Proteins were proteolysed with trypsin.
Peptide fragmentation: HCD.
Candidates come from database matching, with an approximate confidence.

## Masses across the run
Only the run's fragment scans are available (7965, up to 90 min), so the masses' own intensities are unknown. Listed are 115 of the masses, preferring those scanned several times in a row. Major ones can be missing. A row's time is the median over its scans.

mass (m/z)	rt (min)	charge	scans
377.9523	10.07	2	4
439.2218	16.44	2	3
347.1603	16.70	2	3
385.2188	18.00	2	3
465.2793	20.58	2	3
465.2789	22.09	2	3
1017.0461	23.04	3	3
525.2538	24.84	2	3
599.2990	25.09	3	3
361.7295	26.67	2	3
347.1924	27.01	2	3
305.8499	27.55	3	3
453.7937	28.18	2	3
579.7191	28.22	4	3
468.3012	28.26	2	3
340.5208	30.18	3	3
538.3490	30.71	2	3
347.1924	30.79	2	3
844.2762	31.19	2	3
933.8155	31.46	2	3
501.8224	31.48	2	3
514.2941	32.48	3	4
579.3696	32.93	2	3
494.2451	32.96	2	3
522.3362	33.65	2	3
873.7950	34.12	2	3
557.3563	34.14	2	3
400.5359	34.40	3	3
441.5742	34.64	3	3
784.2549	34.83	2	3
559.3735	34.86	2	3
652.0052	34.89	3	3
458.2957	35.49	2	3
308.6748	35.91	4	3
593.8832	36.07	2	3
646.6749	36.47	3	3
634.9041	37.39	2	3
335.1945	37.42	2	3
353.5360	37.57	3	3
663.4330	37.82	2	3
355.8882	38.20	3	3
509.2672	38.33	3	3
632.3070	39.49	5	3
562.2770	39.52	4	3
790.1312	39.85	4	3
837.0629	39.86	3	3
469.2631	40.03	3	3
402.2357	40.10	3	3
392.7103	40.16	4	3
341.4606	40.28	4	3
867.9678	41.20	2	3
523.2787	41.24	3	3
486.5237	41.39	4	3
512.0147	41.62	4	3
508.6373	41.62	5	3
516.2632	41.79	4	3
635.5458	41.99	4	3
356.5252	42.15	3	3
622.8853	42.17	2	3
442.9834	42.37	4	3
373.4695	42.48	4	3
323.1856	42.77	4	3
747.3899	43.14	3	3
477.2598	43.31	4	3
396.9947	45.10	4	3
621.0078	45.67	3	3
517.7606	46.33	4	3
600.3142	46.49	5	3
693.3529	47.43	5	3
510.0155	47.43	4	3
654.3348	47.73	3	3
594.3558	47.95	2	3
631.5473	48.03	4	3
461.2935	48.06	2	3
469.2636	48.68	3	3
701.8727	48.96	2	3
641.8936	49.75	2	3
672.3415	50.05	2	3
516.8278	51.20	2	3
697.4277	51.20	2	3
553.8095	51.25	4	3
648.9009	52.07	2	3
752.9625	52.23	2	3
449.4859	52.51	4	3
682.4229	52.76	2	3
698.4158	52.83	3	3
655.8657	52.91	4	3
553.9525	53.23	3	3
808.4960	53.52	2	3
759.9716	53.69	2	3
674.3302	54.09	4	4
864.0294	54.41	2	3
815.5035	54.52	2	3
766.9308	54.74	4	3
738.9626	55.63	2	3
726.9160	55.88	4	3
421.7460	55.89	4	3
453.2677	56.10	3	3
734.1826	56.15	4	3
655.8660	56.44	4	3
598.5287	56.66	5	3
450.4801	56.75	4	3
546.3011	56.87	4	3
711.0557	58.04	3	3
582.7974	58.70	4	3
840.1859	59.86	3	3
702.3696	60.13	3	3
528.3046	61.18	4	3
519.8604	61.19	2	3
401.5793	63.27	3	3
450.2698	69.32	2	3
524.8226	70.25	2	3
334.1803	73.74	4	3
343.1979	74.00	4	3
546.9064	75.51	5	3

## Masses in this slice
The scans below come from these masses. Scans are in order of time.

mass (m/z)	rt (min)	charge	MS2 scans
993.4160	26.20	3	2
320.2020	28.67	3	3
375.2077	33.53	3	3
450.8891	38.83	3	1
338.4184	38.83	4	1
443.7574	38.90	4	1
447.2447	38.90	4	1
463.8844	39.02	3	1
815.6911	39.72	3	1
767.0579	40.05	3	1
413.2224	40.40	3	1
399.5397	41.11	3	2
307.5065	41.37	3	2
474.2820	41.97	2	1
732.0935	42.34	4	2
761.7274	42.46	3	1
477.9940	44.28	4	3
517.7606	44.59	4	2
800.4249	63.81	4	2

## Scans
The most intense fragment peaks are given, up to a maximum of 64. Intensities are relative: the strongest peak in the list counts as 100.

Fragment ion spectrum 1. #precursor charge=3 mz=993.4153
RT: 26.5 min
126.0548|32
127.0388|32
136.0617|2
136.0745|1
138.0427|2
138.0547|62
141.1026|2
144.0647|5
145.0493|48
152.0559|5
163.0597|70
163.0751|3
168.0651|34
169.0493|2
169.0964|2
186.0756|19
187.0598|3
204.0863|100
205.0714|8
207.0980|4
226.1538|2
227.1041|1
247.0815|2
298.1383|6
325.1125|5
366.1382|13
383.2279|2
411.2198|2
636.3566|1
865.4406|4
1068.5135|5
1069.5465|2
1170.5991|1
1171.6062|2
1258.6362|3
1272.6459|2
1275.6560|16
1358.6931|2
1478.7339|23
Interpreted peaks: -
Top candidate: none found

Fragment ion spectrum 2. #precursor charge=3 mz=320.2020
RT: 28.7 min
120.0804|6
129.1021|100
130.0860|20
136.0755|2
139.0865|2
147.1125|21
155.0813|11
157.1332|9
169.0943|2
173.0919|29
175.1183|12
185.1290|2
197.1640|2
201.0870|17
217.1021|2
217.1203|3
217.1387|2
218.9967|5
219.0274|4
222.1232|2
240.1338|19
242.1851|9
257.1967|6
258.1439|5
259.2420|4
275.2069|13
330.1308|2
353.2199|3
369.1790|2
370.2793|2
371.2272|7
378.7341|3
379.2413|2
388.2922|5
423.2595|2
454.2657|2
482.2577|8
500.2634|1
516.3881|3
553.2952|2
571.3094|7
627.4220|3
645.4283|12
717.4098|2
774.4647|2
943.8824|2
Interpreted peaks: 147.1125 -> y1 +K; 275.2069 -> y2 +K; 388.2922 -> y3 +I; 516.3881 -> y4 +K; 645.4283 -> y5 +E; 774.4647 -> y6 +E; 423.2595 -> y7++ +A; 185.1290 -> b2 +LA; 571.3094 -> b5 +EEK; 129.1021 -> y1-H2O; 130.0860 -> y1-NH3; 257.1967 -> y2-H2O; 370.2793 -> y3-H2O; 627.4220 -> y5-H2O; 378.7341 -> y6-H2O++; 553.2952 -> b5-H2O; 157.1332 -> a2; 330.1308 -> internal AEE; 353.2199 -> internal EKI-H2O; 371.2272 -> internal EKI
Top candidate: LAEEKIKK [99%]

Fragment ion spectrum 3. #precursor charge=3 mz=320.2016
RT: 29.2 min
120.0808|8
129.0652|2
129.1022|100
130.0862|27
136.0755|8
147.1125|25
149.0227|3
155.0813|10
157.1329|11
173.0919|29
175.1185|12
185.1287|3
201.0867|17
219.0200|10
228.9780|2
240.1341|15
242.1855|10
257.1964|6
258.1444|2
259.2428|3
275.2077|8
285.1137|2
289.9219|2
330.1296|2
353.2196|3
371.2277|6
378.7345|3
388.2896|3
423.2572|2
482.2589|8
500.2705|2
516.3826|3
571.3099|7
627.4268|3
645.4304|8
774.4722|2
The same precursor as scan 2. Shared peaks include that scan's b5, y1, y2, y3, y4, y5, y6 and y7++.
Interpreted peaks: 147.1125 -> y1 +K; 275.2077 -> y2 +K; 388.2896 -> y3 +I; 516.3826 -> y4 +K; 645.4304 -> y5 +E; 774.4722 -> y6 +E; 423.2572 -> y7++ +A; 185.1287 -> b2 +LA; 571.3099 -> b5 +EEK; 129.1022 -> y1-H2O; 130.0862 -> y1-NH3; 257.1964 -> y2-H2O; 627.4268 -> y5-H2O; 378.7345 -> y6-H2O++; 157.1329 -> a2; 330.1296 -> internal AEE; 353.2196 -> internal EKI-H2O; 371.2277 -> internal EKI; 500.2705 -> internal EEKI
Top candidate: LAEEKIKK [99%]

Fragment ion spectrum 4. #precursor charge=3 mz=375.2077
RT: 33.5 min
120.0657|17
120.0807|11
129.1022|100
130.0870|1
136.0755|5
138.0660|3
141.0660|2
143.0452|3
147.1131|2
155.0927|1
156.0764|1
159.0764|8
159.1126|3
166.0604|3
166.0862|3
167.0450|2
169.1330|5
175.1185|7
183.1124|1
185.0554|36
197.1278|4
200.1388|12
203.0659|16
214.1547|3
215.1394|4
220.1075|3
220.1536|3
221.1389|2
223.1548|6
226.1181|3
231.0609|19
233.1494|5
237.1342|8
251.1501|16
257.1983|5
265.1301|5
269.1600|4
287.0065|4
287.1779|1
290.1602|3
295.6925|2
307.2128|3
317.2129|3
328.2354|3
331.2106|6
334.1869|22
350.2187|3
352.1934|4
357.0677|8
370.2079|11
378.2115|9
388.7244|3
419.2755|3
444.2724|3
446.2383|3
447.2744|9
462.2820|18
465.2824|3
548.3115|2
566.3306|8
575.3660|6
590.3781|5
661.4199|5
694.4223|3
Interpreted peaks: 120.0657 -> y1 +T; 233.1494 -> y2 +L; 370.2079 -> y3 +H; 566.3306 -> y5 +PV; 694.4223 -> y6 +K; 231.0609 -> b2 +DD; 446.2383 -> b8++; 215.1394 -> y2-H2O; 352.1934 -> y3-H2O; 548.3115 -> y5-H2O; 203.0659 -> a2; 328.2354 -> internal AKK; 334.1869 -> internal PVH; 350.2187 -> internal VHL; 447.2744 -> internal PVHL; 462.2820 -> internal KPVH
Top candidate: DDAKKPVHLT [99%]

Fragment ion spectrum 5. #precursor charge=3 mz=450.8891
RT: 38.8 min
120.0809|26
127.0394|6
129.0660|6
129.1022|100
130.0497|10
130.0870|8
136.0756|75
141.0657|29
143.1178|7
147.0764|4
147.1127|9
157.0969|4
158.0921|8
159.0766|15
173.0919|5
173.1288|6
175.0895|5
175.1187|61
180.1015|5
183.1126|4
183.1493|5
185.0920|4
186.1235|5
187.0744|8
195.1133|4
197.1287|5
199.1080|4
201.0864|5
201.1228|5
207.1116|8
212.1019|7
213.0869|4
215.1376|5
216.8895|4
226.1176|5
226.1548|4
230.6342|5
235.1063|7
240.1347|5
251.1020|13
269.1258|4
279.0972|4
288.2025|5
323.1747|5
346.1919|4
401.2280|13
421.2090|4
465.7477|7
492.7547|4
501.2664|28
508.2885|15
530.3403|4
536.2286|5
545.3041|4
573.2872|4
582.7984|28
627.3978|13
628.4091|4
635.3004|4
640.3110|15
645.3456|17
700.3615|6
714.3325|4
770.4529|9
Interpreted peaks: 175.1187 -> y1 +R; 288.2025 -> y2 +I; 508.2885 -> y4 +GY; 645.3456 -> y5 +H; 323.1747 -> y5++; 401.2280 -> y6++ +R; 465.7477 -> y7++ +E; 501.2664 -> y8++ +A; 582.7984 -> y9++ +Y; 640.3110 -> y10++ +D; 158.0921 -> y1-NH3; 492.7547 -> y8-NH3++; 159.0766 -> a2; 173.0919 -> internal AE-CO; 201.0864 -> internal AE; 207.1116 -> internal YA-CO; 235.1063 -> internal YA; 251.1020 -> internal DY-CO; 279.0972 -> internal DY; 136.0756 -> imm(Y)
Top candidate: ADYAERHGYIR [99%]

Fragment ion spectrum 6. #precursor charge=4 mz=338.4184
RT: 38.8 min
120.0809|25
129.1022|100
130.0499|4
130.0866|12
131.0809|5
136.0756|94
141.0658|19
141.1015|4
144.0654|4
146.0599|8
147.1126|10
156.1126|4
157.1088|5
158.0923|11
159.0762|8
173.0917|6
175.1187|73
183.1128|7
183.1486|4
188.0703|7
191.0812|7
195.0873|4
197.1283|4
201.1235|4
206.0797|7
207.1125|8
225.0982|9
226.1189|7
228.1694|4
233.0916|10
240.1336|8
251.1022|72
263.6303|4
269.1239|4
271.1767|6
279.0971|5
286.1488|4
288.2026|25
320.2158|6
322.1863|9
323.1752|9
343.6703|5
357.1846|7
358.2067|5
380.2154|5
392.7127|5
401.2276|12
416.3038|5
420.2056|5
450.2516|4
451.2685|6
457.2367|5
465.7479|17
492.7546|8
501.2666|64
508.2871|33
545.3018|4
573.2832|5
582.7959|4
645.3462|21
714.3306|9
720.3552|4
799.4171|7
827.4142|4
The same neutral mass as scan 5, at another charge and at about the same time. Recurring here: scan 5's y2, y4, y5, y5++, y6++, y7++, y8++ and y9++.
Interpreted peaks: 175.1187 -> y1 +R; 288.2026 -> y2 +I; 451.2685 -> y3 +Y; 508.2871 -> y4 +G; 645.3462 -> y5 +H; 323.1752 -> y5++; 401.2276 -> y6++ +R; 465.7479 -> y7++ +E; 501.2666 -> y8++ +A; 582.7959 -> y9++ +Y; 157.1088 -> y1-H2O; 158.0923 -> y1-NH3; 271.1767 -> y2-NH3; 392.7127 -> y6-NH3++; 457.2367 -> y7-NH3++; 492.7546 -> y8-NH3++; 159.0762 -> a2; 195.0873 -> internal HG; 251.1022 -> internal DY-CO; 279.0971 -> internal DY; 286.1488 -> internal ER; 357.1846 -> internal AER; 136.0756 -> imm(Y)
Top candidate: ADYAERHGYIR [99%]

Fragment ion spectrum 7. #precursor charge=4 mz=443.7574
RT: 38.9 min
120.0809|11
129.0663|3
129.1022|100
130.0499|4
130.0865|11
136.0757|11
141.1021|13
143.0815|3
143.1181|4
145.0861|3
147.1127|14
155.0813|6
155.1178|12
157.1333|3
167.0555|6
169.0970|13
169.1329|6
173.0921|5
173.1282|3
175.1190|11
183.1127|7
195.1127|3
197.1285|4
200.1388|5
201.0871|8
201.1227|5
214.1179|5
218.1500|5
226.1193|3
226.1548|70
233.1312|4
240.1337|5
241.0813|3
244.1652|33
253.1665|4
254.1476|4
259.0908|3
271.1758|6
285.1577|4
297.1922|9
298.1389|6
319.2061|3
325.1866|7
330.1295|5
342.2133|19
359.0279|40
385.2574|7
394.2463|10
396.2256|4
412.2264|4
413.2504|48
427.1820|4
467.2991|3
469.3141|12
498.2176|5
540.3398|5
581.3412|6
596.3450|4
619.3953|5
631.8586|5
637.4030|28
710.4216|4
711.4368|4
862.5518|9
Interpreted peaks: 147.1127 -> y1 +K; 244.1652 -> y2 +P; 469.3141 -> y4 +PK; 637.4030 -> y6 +PA; 319.2061 -> y6++; 862.5518 -> y8 +PK; 467.2991 -> y9++ +A; 596.3450 -> y11++ +EE; 631.8586 -> y12++ +A; 200.1388 -> b2 +KA; 271.1758 -> b3 +A; 342.2133 -> b4 +A; 413.2504 -> b5 +A; 581.3412 -> b7 +PA; 129.1022 -> y1-H2O; 130.0865 -> y1-NH3; 226.1548 -> y2-H2O; 183.1127 -> b2-NH3; 253.1665 -> b3-H2O; 254.1476 -> b3-NH3; 325.1866 -> b4-NH3; 396.2256 -> b5-NH3; 385.2574 -> a5; 214.1179 -> internal AAA; 240.1337 -> internal AAP; 285.1577 -> internal AAAA; 297.1922 -> internal APK; 298.1389 -> internal PAE; 330.1295 -> internal AEE; 394.2463 -> internal APKP; 427.1820 -> internal PAEE; 498.2176 -> internal PAEEA; 619.3953 -> internal PKPAPK
Top candidate: KAAAAPAEEAPKPAPKPK [99%]

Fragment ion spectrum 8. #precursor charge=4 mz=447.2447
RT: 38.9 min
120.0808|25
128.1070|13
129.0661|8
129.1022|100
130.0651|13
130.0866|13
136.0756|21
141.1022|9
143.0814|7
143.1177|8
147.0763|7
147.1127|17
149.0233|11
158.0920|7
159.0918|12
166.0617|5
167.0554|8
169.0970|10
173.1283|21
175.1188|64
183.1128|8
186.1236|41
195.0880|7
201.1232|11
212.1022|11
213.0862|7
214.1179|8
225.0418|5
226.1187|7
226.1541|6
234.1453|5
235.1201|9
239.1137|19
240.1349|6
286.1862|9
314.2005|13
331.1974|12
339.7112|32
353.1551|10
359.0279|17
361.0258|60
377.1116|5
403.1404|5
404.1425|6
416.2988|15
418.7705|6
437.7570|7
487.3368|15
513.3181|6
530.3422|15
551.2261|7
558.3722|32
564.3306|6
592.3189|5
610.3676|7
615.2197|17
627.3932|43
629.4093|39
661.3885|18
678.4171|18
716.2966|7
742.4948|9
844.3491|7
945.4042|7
Interpreted peaks: 175.1188 -> y1 +R; 416.2988 -> y3 +IK; 487.3368 -> y4 +A; 558.3722 -> y5 +A; 629.4093 -> y6 +A; 742.4948 -> y7 +I; 201.1232 -> b2 +VT; 158.0920 -> y1-NH3; 286.1862 -> y2-NH3; 183.1128 -> b2-H2O; 173.1283 -> a2; 214.1179 -> internal AAA; 353.1551 -> internal SGAH; 120.0808 -> imm(F)
Top candidate: VTSGAHFDTQIAAAIKR [90%]

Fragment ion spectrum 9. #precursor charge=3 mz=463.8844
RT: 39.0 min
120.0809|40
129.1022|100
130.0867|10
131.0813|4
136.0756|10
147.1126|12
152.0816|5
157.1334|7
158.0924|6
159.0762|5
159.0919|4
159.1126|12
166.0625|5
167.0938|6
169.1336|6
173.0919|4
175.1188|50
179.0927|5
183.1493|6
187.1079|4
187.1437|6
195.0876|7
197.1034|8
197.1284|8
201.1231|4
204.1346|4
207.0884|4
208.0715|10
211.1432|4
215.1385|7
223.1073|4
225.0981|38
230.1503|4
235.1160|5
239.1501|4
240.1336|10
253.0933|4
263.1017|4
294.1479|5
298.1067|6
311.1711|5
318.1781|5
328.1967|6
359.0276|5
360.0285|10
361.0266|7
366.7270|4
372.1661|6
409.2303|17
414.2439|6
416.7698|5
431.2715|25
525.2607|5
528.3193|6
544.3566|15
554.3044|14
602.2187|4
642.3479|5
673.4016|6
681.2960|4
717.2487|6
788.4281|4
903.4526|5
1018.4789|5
Interpreted peaks: 175.1188 -> y1 +R; 431.2715 -> y3 +QK; 544.3566 -> y4 +L; 673.4016 -> y5 +E; 788.4281 -> y6 +D; 903.4526 -> y7 +D; 1018.4789 -> y8 +D; 225.0981 -> b2 +SH; 372.1661 -> b3 +F; 602.2187 -> b5 +DD; 717.2487 -> b6 +D; 158.0924 -> y1-NH3; 414.2439 -> y3-NH3; 328.1967 -> y5-H2O++; 207.0884 -> b2-H2O; 197.1034 -> a2; 120.0809 -> imm(F)
Top candidate: SHFDDDELQKR [99%]

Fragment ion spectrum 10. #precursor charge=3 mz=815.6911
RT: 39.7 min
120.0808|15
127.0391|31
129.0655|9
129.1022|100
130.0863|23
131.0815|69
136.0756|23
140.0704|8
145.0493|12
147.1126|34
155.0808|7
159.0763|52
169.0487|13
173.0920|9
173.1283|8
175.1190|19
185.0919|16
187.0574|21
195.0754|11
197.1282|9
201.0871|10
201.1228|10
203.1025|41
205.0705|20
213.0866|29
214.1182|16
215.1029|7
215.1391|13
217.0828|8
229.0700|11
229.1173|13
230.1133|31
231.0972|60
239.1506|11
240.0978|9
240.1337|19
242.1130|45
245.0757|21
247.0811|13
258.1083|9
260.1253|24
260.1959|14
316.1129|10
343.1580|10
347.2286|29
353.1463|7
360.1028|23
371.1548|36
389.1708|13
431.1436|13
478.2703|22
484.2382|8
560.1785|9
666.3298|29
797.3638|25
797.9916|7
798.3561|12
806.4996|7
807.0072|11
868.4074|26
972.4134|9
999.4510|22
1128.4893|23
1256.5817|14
Interpreted peaks: 147.1126 -> y1 +K; 260.1959 -> y2 +I; 347.2286 -> y3 +S; 478.2703 -> y4 +M; 666.3298 -> y6 +GM; 797.3638 -> y7 +M; 868.4074 -> y8 +A; 999.4510 -> y9 +M; 1128.4893 -> y10 +E; 1256.5817 -> y11 +K; 972.4134 -> y17++; 159.0763 -> b2 +SA; 260.1253 -> b3 +T; 389.1708 -> b4 +E; 129.1022 -> y1-H2O; 130.0863 -> y1-NH3; 242.1130 -> b3-H2O; 371.1548 -> b4-H2O; 484.2382 -> b5-H2O; 131.0815 -> a2; 155.0808 -> internal AT-H2O; 173.0920 -> internal AT; 173.1283 -> internal SI-CO; 201.0871 -> internal AE; 201.1228 -> internal SI; 203.1025 -> internal TE-CO; 213.0866 -> internal TE-H2O; 217.0828 -> internal DE-CO; 229.1173 -> internal ID; 230.1133 -> internal EQ-CO; 231.0972 -> internal TE; 240.0978 -> internal EQ-H2O; 245.0757 -> internal DE; 258.1083 -> internal EQ; 316.1129 -> internal EDA; 360.1028 -> internal DED; 431.1436 -> internal DEDA
Top candidate: SATEIDEDAEQKEMAMGMMSIK [99%]

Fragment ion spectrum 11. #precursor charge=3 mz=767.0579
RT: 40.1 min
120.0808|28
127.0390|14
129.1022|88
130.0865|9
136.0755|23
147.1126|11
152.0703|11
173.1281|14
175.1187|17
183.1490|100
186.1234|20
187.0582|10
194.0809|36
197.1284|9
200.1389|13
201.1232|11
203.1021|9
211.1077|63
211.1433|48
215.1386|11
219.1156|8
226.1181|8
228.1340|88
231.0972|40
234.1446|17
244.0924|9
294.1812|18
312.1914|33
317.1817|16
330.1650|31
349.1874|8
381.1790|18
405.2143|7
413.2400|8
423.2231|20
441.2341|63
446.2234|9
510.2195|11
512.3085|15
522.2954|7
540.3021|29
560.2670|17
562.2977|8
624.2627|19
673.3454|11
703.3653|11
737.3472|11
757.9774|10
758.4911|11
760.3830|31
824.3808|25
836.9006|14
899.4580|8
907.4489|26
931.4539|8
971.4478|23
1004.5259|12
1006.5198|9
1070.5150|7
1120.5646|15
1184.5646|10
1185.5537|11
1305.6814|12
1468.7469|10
Interpreted peaks: 147.1126 -> y1 +K; 234.1446 -> y2 +S; 381.1790 -> y3 +M[+15.9949]; 510.2195 -> y4 +E; 624.2627 -> y5 +N; 737.3472 -> y6 +L; 824.3808 -> y7 +S; 971.4478 -> y8 +F; 1070.5150 -> y9 +V; 1184.5646 -> y10 +N; 931.4539 -> y16++; 228.1340 -> b2 +VQ; 129.1022 -> y1-H2O; 130.0865 -> y1-NH3; 317.1817 -> y3-CH4SO; 446.2234 -> y4-CH4SO; 560.2670 -> y5-CH4SO; 673.3454 -> y6-CH4SO; 760.3830 -> y7-CH4SO; 907.4489 -> y8-CH4SO; 1006.5198 -> y9-CH4SO; 1120.5646 -> y10-CH4SO; 1305.6814 -> y12-CH4SO; 1468.7469 -> y13-CH4SO; 899.4580 -> y16-CH4SO++; 211.1077 -> b2-NH3; 522.2954 -> b5-NH3; 200.1389 -> a2; 294.1812 -> internal PIT-H2O; 312.1914 -> internal PIT; 330.1650 -> internal TEV; 349.1874 -> internal YGK; 441.2341 -> internal PITE; 540.3021 -> internal PITEV; 703.3653 -> internal PITEVY; 120.0808 -> imm(F); 136.0755 -> imm(Y)
Top candidate: VQPITEVYGKNVFSLNEM[+15.9949]SK [99%]

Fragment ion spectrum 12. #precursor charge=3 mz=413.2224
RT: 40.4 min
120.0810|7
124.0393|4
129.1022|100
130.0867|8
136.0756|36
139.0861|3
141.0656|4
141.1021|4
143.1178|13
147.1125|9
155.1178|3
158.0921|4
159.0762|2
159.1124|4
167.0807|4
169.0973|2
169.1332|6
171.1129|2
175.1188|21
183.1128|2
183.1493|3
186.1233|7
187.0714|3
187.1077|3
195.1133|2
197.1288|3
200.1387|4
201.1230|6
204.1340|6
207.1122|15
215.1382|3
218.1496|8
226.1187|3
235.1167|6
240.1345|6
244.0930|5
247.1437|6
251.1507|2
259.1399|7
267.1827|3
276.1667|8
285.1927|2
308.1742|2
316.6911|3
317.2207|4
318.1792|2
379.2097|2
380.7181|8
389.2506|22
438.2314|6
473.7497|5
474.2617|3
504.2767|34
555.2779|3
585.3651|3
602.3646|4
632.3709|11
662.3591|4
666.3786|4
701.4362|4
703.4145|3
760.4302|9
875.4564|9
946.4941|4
Interpreted peaks: 175.1188 -> y1 +R; 276.1667 -> y2 +T; 389.2506 -> y3 +I; 504.2767 -> y4 +D; 632.3709 -> y5 +K; 316.6911 -> y5++; 703.4145 -> y6 +A; 760.4302 -> y7 +G; 380.7181 -> y7++; 875.4564 -> y8 +D; 438.2314 -> y8++; 946.4941 -> y9 +A; 473.7497 -> y9++; 555.2779 -> y10++ +Y; 158.0921 -> y1-NH3; 259.1399 -> y2-NH3; 186.1233 -> y3-H2O++; 308.1742 -> y5-NH3++; 159.0762 -> internal AD-CO; 187.0714 -> internal AD; 197.1288 -> internal IT-H2O; 200.1387 -> internal AK; 215.1382 -> internal IT; 244.0930 -> internal ADG; 136.0756 -> imm(Y)
Top candidate: KYADGAKDITR [99%]

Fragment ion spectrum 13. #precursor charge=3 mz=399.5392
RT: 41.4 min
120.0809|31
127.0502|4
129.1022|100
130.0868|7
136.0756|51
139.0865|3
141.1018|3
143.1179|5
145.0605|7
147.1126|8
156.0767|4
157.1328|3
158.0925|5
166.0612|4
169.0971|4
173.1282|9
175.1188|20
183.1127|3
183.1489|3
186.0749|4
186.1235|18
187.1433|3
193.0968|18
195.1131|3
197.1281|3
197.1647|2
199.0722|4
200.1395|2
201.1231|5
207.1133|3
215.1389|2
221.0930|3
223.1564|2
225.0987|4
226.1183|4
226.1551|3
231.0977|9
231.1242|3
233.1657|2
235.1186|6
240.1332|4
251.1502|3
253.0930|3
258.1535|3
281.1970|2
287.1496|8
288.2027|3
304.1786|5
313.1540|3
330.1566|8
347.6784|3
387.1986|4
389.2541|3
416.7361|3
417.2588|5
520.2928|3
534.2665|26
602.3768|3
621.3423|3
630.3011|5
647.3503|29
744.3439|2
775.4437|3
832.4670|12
Interpreted peaks: -
Top candidate: unidentified

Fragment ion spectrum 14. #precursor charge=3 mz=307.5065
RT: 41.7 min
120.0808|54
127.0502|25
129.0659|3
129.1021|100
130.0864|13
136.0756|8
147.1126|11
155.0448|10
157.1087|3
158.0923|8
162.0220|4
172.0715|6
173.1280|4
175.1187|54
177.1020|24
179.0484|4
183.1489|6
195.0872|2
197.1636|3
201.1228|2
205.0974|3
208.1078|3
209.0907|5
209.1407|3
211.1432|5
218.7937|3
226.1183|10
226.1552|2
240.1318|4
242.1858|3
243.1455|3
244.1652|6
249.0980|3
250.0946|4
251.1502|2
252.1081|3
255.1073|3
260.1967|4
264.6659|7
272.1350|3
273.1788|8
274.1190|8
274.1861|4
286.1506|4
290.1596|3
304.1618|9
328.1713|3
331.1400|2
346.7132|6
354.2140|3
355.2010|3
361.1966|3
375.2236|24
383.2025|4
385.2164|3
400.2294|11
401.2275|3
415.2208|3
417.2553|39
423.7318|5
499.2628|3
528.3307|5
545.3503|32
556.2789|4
Interpreted peaks: 175.1187 -> y1 +R; 417.2553 -> y3 +NK; 545.3503 -> y4 +K; 273.1788 -> y4++; 346.7132 -> y5++ +F; 375.2236 -> y6++ +G; 172.0715 -> b2 +GN; 157.1087 -> y1-H2O; 158.0923 -> y1-NH3; 400.2294 -> y3-NH3; 264.6659 -> y4-NH3++; 423.7318 -> y7-NH3++; 155.0448 -> b2-NH3; 177.1020 -> internal GF-CO; 205.0974 -> internal GF; 243.1455 -> internal KN; 120.0808 -> imm(F)
Top candidate: GNGFKNKR [99%]

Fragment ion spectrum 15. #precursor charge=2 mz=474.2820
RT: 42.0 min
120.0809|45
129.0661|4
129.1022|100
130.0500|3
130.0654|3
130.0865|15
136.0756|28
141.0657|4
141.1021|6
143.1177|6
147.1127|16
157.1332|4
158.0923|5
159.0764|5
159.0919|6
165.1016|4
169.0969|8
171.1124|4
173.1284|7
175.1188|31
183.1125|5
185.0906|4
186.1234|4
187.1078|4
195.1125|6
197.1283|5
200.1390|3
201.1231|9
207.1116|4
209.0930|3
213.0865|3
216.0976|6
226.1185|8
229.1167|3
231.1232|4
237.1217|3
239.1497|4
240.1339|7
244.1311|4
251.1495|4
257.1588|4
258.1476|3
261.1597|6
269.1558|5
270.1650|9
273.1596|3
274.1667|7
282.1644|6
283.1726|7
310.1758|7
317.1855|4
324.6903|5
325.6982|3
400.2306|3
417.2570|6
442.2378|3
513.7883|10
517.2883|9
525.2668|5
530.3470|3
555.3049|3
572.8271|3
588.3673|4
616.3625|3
Interpreted peaks: -
Top candidate: unidentified

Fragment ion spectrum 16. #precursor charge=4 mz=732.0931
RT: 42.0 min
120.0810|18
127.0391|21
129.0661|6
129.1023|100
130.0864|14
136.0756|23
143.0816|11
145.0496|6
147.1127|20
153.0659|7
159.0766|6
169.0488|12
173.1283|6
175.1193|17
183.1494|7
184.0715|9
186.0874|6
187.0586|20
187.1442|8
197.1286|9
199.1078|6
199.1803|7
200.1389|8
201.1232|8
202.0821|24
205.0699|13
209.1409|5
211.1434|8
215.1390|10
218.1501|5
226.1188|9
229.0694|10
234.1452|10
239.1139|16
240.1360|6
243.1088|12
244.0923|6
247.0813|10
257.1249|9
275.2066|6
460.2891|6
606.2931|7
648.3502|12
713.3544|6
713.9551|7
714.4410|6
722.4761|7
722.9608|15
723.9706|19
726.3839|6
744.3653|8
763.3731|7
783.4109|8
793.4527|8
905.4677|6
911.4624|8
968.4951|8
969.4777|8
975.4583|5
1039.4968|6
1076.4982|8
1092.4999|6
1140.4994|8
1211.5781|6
Interpreted peaks: 147.1127 -> y1 +K; 275.2066 -> y2 +K; 460.2891 -> y4 +NA; 648.3502 -> y6 +GM; 763.3731 -> y7 +D; 1140.4994 -> y10 +TEM[+15.9949]; 202.0821 -> b3 +GGS; 129.1023 -> y1-H2O; 130.0864 -> y1-NH3; 975.4583 -> y9-CH4SO; 1076.4982 -> y10-CH4SO; 184.0715 -> b3-H2O
Top candidate: GGSM[+15.9949]GDAGGAGDRVLNQILTEM[+15.9949]DGMNAKK [90%]

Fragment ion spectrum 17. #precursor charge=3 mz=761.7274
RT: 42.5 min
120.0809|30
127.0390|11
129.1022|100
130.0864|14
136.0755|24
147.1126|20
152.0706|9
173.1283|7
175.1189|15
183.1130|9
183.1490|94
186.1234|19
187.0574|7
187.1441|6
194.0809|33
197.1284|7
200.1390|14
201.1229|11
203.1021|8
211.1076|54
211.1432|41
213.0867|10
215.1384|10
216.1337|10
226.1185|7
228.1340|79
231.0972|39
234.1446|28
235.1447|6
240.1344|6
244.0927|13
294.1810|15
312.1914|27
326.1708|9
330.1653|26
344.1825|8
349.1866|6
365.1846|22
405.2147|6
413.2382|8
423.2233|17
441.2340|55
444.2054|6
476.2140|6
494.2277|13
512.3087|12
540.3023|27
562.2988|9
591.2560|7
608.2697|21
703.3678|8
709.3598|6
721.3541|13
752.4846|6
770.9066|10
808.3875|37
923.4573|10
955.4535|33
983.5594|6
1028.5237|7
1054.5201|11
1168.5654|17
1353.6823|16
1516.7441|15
Against scan 11, this peptide measures about 15.99 Da lighter. Shared peaks include scan 11's b2, y1 and y2. Shifted by that mass: scan 11's y3 to 365.1846, y4 to 494.2277, y5 to 608.2697, y6 to 721.3541, y7 to 808.3875.
Interpreted peaks: 147.1126 -> y1 +K; 234.1446 -> y2 +S; 365.1846 -> y3 +M; 494.2277 -> y4 +E; 608.2697 -> y5 +N; 721.3541 -> y6 +L; 808.3875 -> y7 +S; 955.4535 -> y8 +F; 1054.5201 -> y9 +V; 1168.5654 -> y10 +N; 1353.6823 -> y12 +GK; 1516.7441 -> y13 +Y; 923.4573 -> y16++ +TEV; 1028.5237 -> y18++ +PI; 228.1340 -> b2 +VQ; 129.1022 -> y1-H2O; 130.0864 -> y1-NH3; 216.1337 -> y2-H2O; 476.2140 -> y4-H2O; 211.1076 -> b2-NH3; 200.1390 -> a2; 173.1283 -> internal SL-CO; 183.1130 -> internal SL-H2O; 183.1490 -> internal PI-CO; 186.1234 -> internal GK; 187.1441 -> internal IT-CO; 197.1284 -> internal IT-H2O; 201.1229 -> internal SL; 203.1021 -> internal TE-CO; 211.1432 -> internal PI; 213.0867 -> internal TE-H2O; 215.1384 -> internal IT; 226.1185 -> internal QP; 231.0972 -> internal TE; 244.0927 -> internal NE; 294.1810 -> internal PIT-H2O; 312.1914 -> internal PIT; 326.1708 -> internal ITE-H2O; 330.1653 -> internal TEV; 344.1825 -> internal ITE; 349.1866 -> internal YGK; 441.2340 -> internal PITE; 444.2054 -> internal SLNE; 540.3023 -> internal PITEV; 703.3678 -> internal PITEVY; 120.0809 -> imm(F); 136.0755 -> imm(Y)
Top candidate: VQPITEVYGKNVFSLNEMSK [99%]

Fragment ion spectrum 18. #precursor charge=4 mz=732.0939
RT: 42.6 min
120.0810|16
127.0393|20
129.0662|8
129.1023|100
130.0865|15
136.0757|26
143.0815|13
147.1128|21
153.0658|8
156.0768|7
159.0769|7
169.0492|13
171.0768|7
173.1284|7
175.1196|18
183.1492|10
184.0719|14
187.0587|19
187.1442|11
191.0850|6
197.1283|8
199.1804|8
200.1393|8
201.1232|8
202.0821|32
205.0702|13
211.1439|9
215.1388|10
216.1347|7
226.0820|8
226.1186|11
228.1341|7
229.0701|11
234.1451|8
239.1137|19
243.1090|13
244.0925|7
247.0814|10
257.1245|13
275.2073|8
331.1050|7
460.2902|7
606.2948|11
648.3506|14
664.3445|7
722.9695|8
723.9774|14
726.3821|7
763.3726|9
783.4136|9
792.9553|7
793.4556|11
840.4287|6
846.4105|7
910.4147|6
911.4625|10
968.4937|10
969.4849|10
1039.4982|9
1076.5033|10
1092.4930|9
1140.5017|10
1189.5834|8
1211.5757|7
Same precursor as scan 16. Recurring here: that scan's b3, y1, y2, y4, y6, y7 and y10.
Interpreted peaks: 147.1128 -> y1 +K; 275.2073 -> y2 +K; 460.2902 -> y4 +NA; 648.3506 -> y6 +GM; 763.3726 -> y7 +D; 910.4147 -> y8 +M[+15.9949]; 1140.5017 -> y10 +TE; 202.0821 -> b3 +GGS; 129.1023 -> y1-H2O; 130.0865 -> y1-NH3; 846.4105 -> y8-CH4SO; 1076.5033 -> y10-CH4SO; 1189.5834 -> y11-CH4SO; 184.0719 -> b3-H2O; 331.1050 -> b4-H2O
Top candidate: GGSM[+15.9949]GDAGGAGDRVLNQILTEM[+15.9949]DGMNAKK [85%]

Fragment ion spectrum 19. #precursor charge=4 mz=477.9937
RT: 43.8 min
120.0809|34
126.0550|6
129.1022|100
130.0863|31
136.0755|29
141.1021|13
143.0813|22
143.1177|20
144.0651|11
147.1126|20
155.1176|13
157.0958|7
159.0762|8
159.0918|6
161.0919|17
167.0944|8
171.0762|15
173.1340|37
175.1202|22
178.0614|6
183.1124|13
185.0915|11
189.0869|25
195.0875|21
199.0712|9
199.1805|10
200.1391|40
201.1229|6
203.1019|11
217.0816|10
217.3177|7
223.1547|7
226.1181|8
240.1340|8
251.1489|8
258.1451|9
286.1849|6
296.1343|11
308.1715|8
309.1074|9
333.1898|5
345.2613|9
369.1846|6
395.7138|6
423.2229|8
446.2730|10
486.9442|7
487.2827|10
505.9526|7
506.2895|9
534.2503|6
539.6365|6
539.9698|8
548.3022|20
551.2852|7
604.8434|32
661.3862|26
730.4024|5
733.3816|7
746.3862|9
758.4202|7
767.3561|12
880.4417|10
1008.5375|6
Interpreted peaks: 147.1126 -> y1 +K; 423.2229 -> y3 +FE; 551.2852 -> y4 +Q; 767.3561 -> y6 +SE; 880.4417 -> y7 +L; 1008.5375 -> y8 +K; 733.3816 -> y12++; 129.1022 -> y1-H2O; 130.0863 -> y1-NH3; 258.1451 -> y2-H2O; 534.2503 -> y4-NH3; 200.1391 -> a2; 120.0809 -> imm(F)
Top candidate: NIDTEEAKKLSEQFEK [90%]

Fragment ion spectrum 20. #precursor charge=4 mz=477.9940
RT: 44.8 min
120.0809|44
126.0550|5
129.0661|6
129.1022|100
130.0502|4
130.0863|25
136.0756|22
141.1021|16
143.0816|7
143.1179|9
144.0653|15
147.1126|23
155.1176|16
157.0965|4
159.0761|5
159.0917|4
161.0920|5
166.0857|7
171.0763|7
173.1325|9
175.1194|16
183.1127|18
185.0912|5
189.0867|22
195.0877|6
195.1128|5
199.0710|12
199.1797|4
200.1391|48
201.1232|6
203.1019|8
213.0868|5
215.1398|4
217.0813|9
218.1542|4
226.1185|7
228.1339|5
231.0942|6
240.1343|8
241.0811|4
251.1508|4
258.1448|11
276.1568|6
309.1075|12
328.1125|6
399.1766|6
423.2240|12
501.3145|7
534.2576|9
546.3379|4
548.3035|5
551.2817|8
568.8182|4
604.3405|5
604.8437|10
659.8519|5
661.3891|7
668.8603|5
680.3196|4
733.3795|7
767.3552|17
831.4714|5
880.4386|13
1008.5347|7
Same precursor as scan 19. Shared peaks include scan 19's y1, y3, y4, y6, y7, y8 and y12++.
Interpreted peaks: 147.1126 -> y1 +K; 276.1568 -> y2 +E; 423.2240 -> y3 +F; 551.2817 -> y4 +Q; 680.3196 -> y5 +E; 767.3552 -> y6 +S; 880.4386 -> y7 +L; 1008.5347 -> y8 +K; 568.8182 -> y9++ +K; 604.3405 -> y10++ +A; 668.8603 -> y11++ +E; 733.3795 -> y12++ +E; 228.1339 -> b2 +NI; 129.1022 -> y1-H2O; 130.0863 -> y1-NH3; 258.1448 -> y2-H2O; 534.2576 -> y4-NH3; 659.8519 -> y11-H2O++; 200.1391 -> a2; 120.0809 -> imm(F)
Top candidate: NIDTEEAKKLSEQFEK [99%]

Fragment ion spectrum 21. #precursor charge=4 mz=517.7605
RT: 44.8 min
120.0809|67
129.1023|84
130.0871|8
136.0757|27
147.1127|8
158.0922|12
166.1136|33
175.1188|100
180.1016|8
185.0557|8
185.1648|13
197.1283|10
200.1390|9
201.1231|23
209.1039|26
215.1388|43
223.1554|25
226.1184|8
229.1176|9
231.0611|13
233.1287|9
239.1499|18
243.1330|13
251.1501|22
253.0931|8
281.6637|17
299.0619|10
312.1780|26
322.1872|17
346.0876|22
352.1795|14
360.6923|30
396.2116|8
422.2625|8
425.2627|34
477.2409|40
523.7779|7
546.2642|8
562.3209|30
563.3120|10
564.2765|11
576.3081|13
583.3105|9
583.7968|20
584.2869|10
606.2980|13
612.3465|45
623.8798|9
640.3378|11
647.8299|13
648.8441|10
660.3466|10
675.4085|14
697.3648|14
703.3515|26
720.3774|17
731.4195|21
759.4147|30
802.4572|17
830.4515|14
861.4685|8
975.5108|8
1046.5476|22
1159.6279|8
Interpreted peaks: 175.1188 -> y1 +R; 322.1872 -> y2 +F; 660.3466 -> b6; 759.4147 -> b7 +V; 830.4515 -> b8 +A; 158.0922 -> y1-NH3; 731.4195 -> a7; 802.4572 -> a8; 120.0809 -> imm(F)
Top candidate: DFGARLVALM[+15.9949]AGWGGEVFR [30%]; else AVTSMVAEYAVEPHLTGHR [5%]

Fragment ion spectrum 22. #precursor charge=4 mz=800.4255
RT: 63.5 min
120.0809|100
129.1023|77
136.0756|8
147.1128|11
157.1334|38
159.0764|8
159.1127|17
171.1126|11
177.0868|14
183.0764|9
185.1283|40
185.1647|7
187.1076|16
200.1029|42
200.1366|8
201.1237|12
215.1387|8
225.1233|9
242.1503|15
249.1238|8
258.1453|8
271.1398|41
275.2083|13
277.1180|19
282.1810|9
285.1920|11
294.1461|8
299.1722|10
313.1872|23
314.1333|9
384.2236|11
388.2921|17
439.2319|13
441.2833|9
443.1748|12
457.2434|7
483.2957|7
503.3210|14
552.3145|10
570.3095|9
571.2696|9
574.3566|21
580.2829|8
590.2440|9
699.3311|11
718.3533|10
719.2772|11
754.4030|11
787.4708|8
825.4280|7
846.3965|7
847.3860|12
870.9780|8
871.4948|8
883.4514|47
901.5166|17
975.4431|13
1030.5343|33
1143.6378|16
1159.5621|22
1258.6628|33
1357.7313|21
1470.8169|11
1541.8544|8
Interpreted peaks: 147.1128 -> y1 +K; 275.2083 -> y2 +K; 388.2921 -> y3 +L; 503.3210 -> y4 +D; 574.3566 -> y5 +A; 787.4708 -> y7 +NV; 901.5166 -> y8 +N; 1143.6378 -> y10 +LE; 1258.6628 -> y11 +D; 1357.7313 -> y12 +V; 1470.8169 -> y13 +L; 1541.8544 -> y14 +A; 870.9780 -> y16++ +AQ; 185.1283 -> b2 +LA; 242.1503 -> b3 +G; 313.1872 -> b4 +A; 441.2833 -> b5 +K; 754.4030 -> b8 +PTD; 883.4514 -> b9 +E; 1159.5621 -> b11 +FE; 580.2829 -> b11++; 129.1023 -> y1-H2O; 157.1334 -> a2; 285.1920 -> a4; 159.1127 -> internal SV-CO; 171.1126 -> internal VA; 187.1076 -> internal SV; 200.1029 -> internal AQ; 201.1237 -> internal LS; 249.1238 -> internal EF-CO; 258.1453 -> internal SVA; 271.1398 -> internal AQA; 277.1180 -> internal EF; 299.1722 -> internal VAQ; 314.1333 -> internal PTD; 384.2236 -> internal AQAL; 443.1748 -> internal PTDE; 590.2440 -> internal PTDEF; 120.0809 -> imm(F)
Top candidate: LAGAKPTDEFELSVAQALVDLENNVADLKK [99%]

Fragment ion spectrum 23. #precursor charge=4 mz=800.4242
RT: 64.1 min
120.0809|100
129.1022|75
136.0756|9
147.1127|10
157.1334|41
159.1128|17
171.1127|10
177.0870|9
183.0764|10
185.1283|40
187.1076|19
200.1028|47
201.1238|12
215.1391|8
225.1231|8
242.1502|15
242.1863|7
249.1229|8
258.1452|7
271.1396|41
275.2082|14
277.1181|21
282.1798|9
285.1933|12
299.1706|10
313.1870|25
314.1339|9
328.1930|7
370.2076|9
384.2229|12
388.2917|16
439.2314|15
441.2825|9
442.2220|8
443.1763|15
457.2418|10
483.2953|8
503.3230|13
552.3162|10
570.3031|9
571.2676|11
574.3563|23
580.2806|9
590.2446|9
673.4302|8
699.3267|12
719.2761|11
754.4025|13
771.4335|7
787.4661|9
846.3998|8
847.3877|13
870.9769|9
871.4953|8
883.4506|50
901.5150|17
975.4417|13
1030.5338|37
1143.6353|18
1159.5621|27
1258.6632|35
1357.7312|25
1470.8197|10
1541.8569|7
Same precursor as scan 22. Recurring here: scan 22's y7, y8, y10, y11, y12, y13, y14 and y16++.
Interpreted peaks: 147.1127 -> y1 +K; 275.2082 -> y2 +K; 388.2917 -> y3 +L; 503.3230 -> y4 +D; 574.3563 -> y5 +A; 673.4302 -> y6 +V; 787.4661 -> y7 +N; 901.5150 -> y8 +N; 1143.6353 -> y10 +LE; 1258.6632 -> y11 +D; 1357.7312 -> y12 +V; 1470.8197 -> y13 +L; 1541.8569 -> y14 +A; 771.4335 -> y14++; 870.9769 -> y16++ +AQ; 185.1283 -> b2 +LA; 242.1502 -> b3 +G; 313.1870 -> b4 +A; 441.2825 -> b5 +K; 754.4025 -> b8 +PTD; 883.4506 -> b9 +E; 1159.5621 -> b11 +FE; 580.2806 -> b11++; 129.1022 -> y1-H2O; 157.1334 -> a2; 285.1933 -> a4; 159.1128 -> internal SV-CO; 171.1127 -> internal VA; 187.1076 -> internal SV; 200.1028 -> internal AQ; 201.1238 -> internal LS; 242.1863 -> internal LK; 249.1229 -> internal EF-CO; 258.1452 -> internal SVA; 271.1396 -> internal AQA; 277.1181 -> internal EF; 299.1706 -> internal VAQ; 314.1339 -> internal PTD; 370.2076 -> internal VAQA; 384.2229 -> internal AQAL; 443.1763 -> internal PTDE; 590.2446 -> internal PTDEF; 120.0809 -> imm(F)
Top candidate: LAGAKPTDEFELSVAQALVDLENNVADLKK [99%]

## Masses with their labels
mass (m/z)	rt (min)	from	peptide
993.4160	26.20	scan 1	unassigned
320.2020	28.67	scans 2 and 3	LAEEKIKK
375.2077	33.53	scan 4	DDAKKPVHLT
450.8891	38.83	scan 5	ADYAERHGYIR
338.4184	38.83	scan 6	ADYAERHGYIR
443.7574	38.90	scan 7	KAAAAPAEEAPKPAPKPK
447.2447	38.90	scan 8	VTSGAHFDTQIAAAIKR
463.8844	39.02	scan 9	SHFDDDELQKR
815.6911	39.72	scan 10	SATEIDEDAEQKEMAMGMMSIK
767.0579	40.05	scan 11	VQPITEVYGKNVFSLNEM[+15.9949]SK
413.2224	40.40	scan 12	KYADGAKDITR
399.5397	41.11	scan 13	unassigned
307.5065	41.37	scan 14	GNGFKNKR
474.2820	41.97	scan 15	unassigned
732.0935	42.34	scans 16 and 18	GGSM[+15.9949]GDAGGAGDRVLNQILTEM[+15.9949]DGMNAKK
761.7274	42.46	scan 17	VQPITEVYGKNVFSLNEMSK
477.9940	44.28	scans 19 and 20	NIDTEEAKKLSEQFEK
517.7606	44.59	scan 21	DFGARLVALM[+15.9949]AGWGGEVFR (only a guess)
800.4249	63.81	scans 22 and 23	LAGAKPTDEFELSVAQALVDLENNVADLKK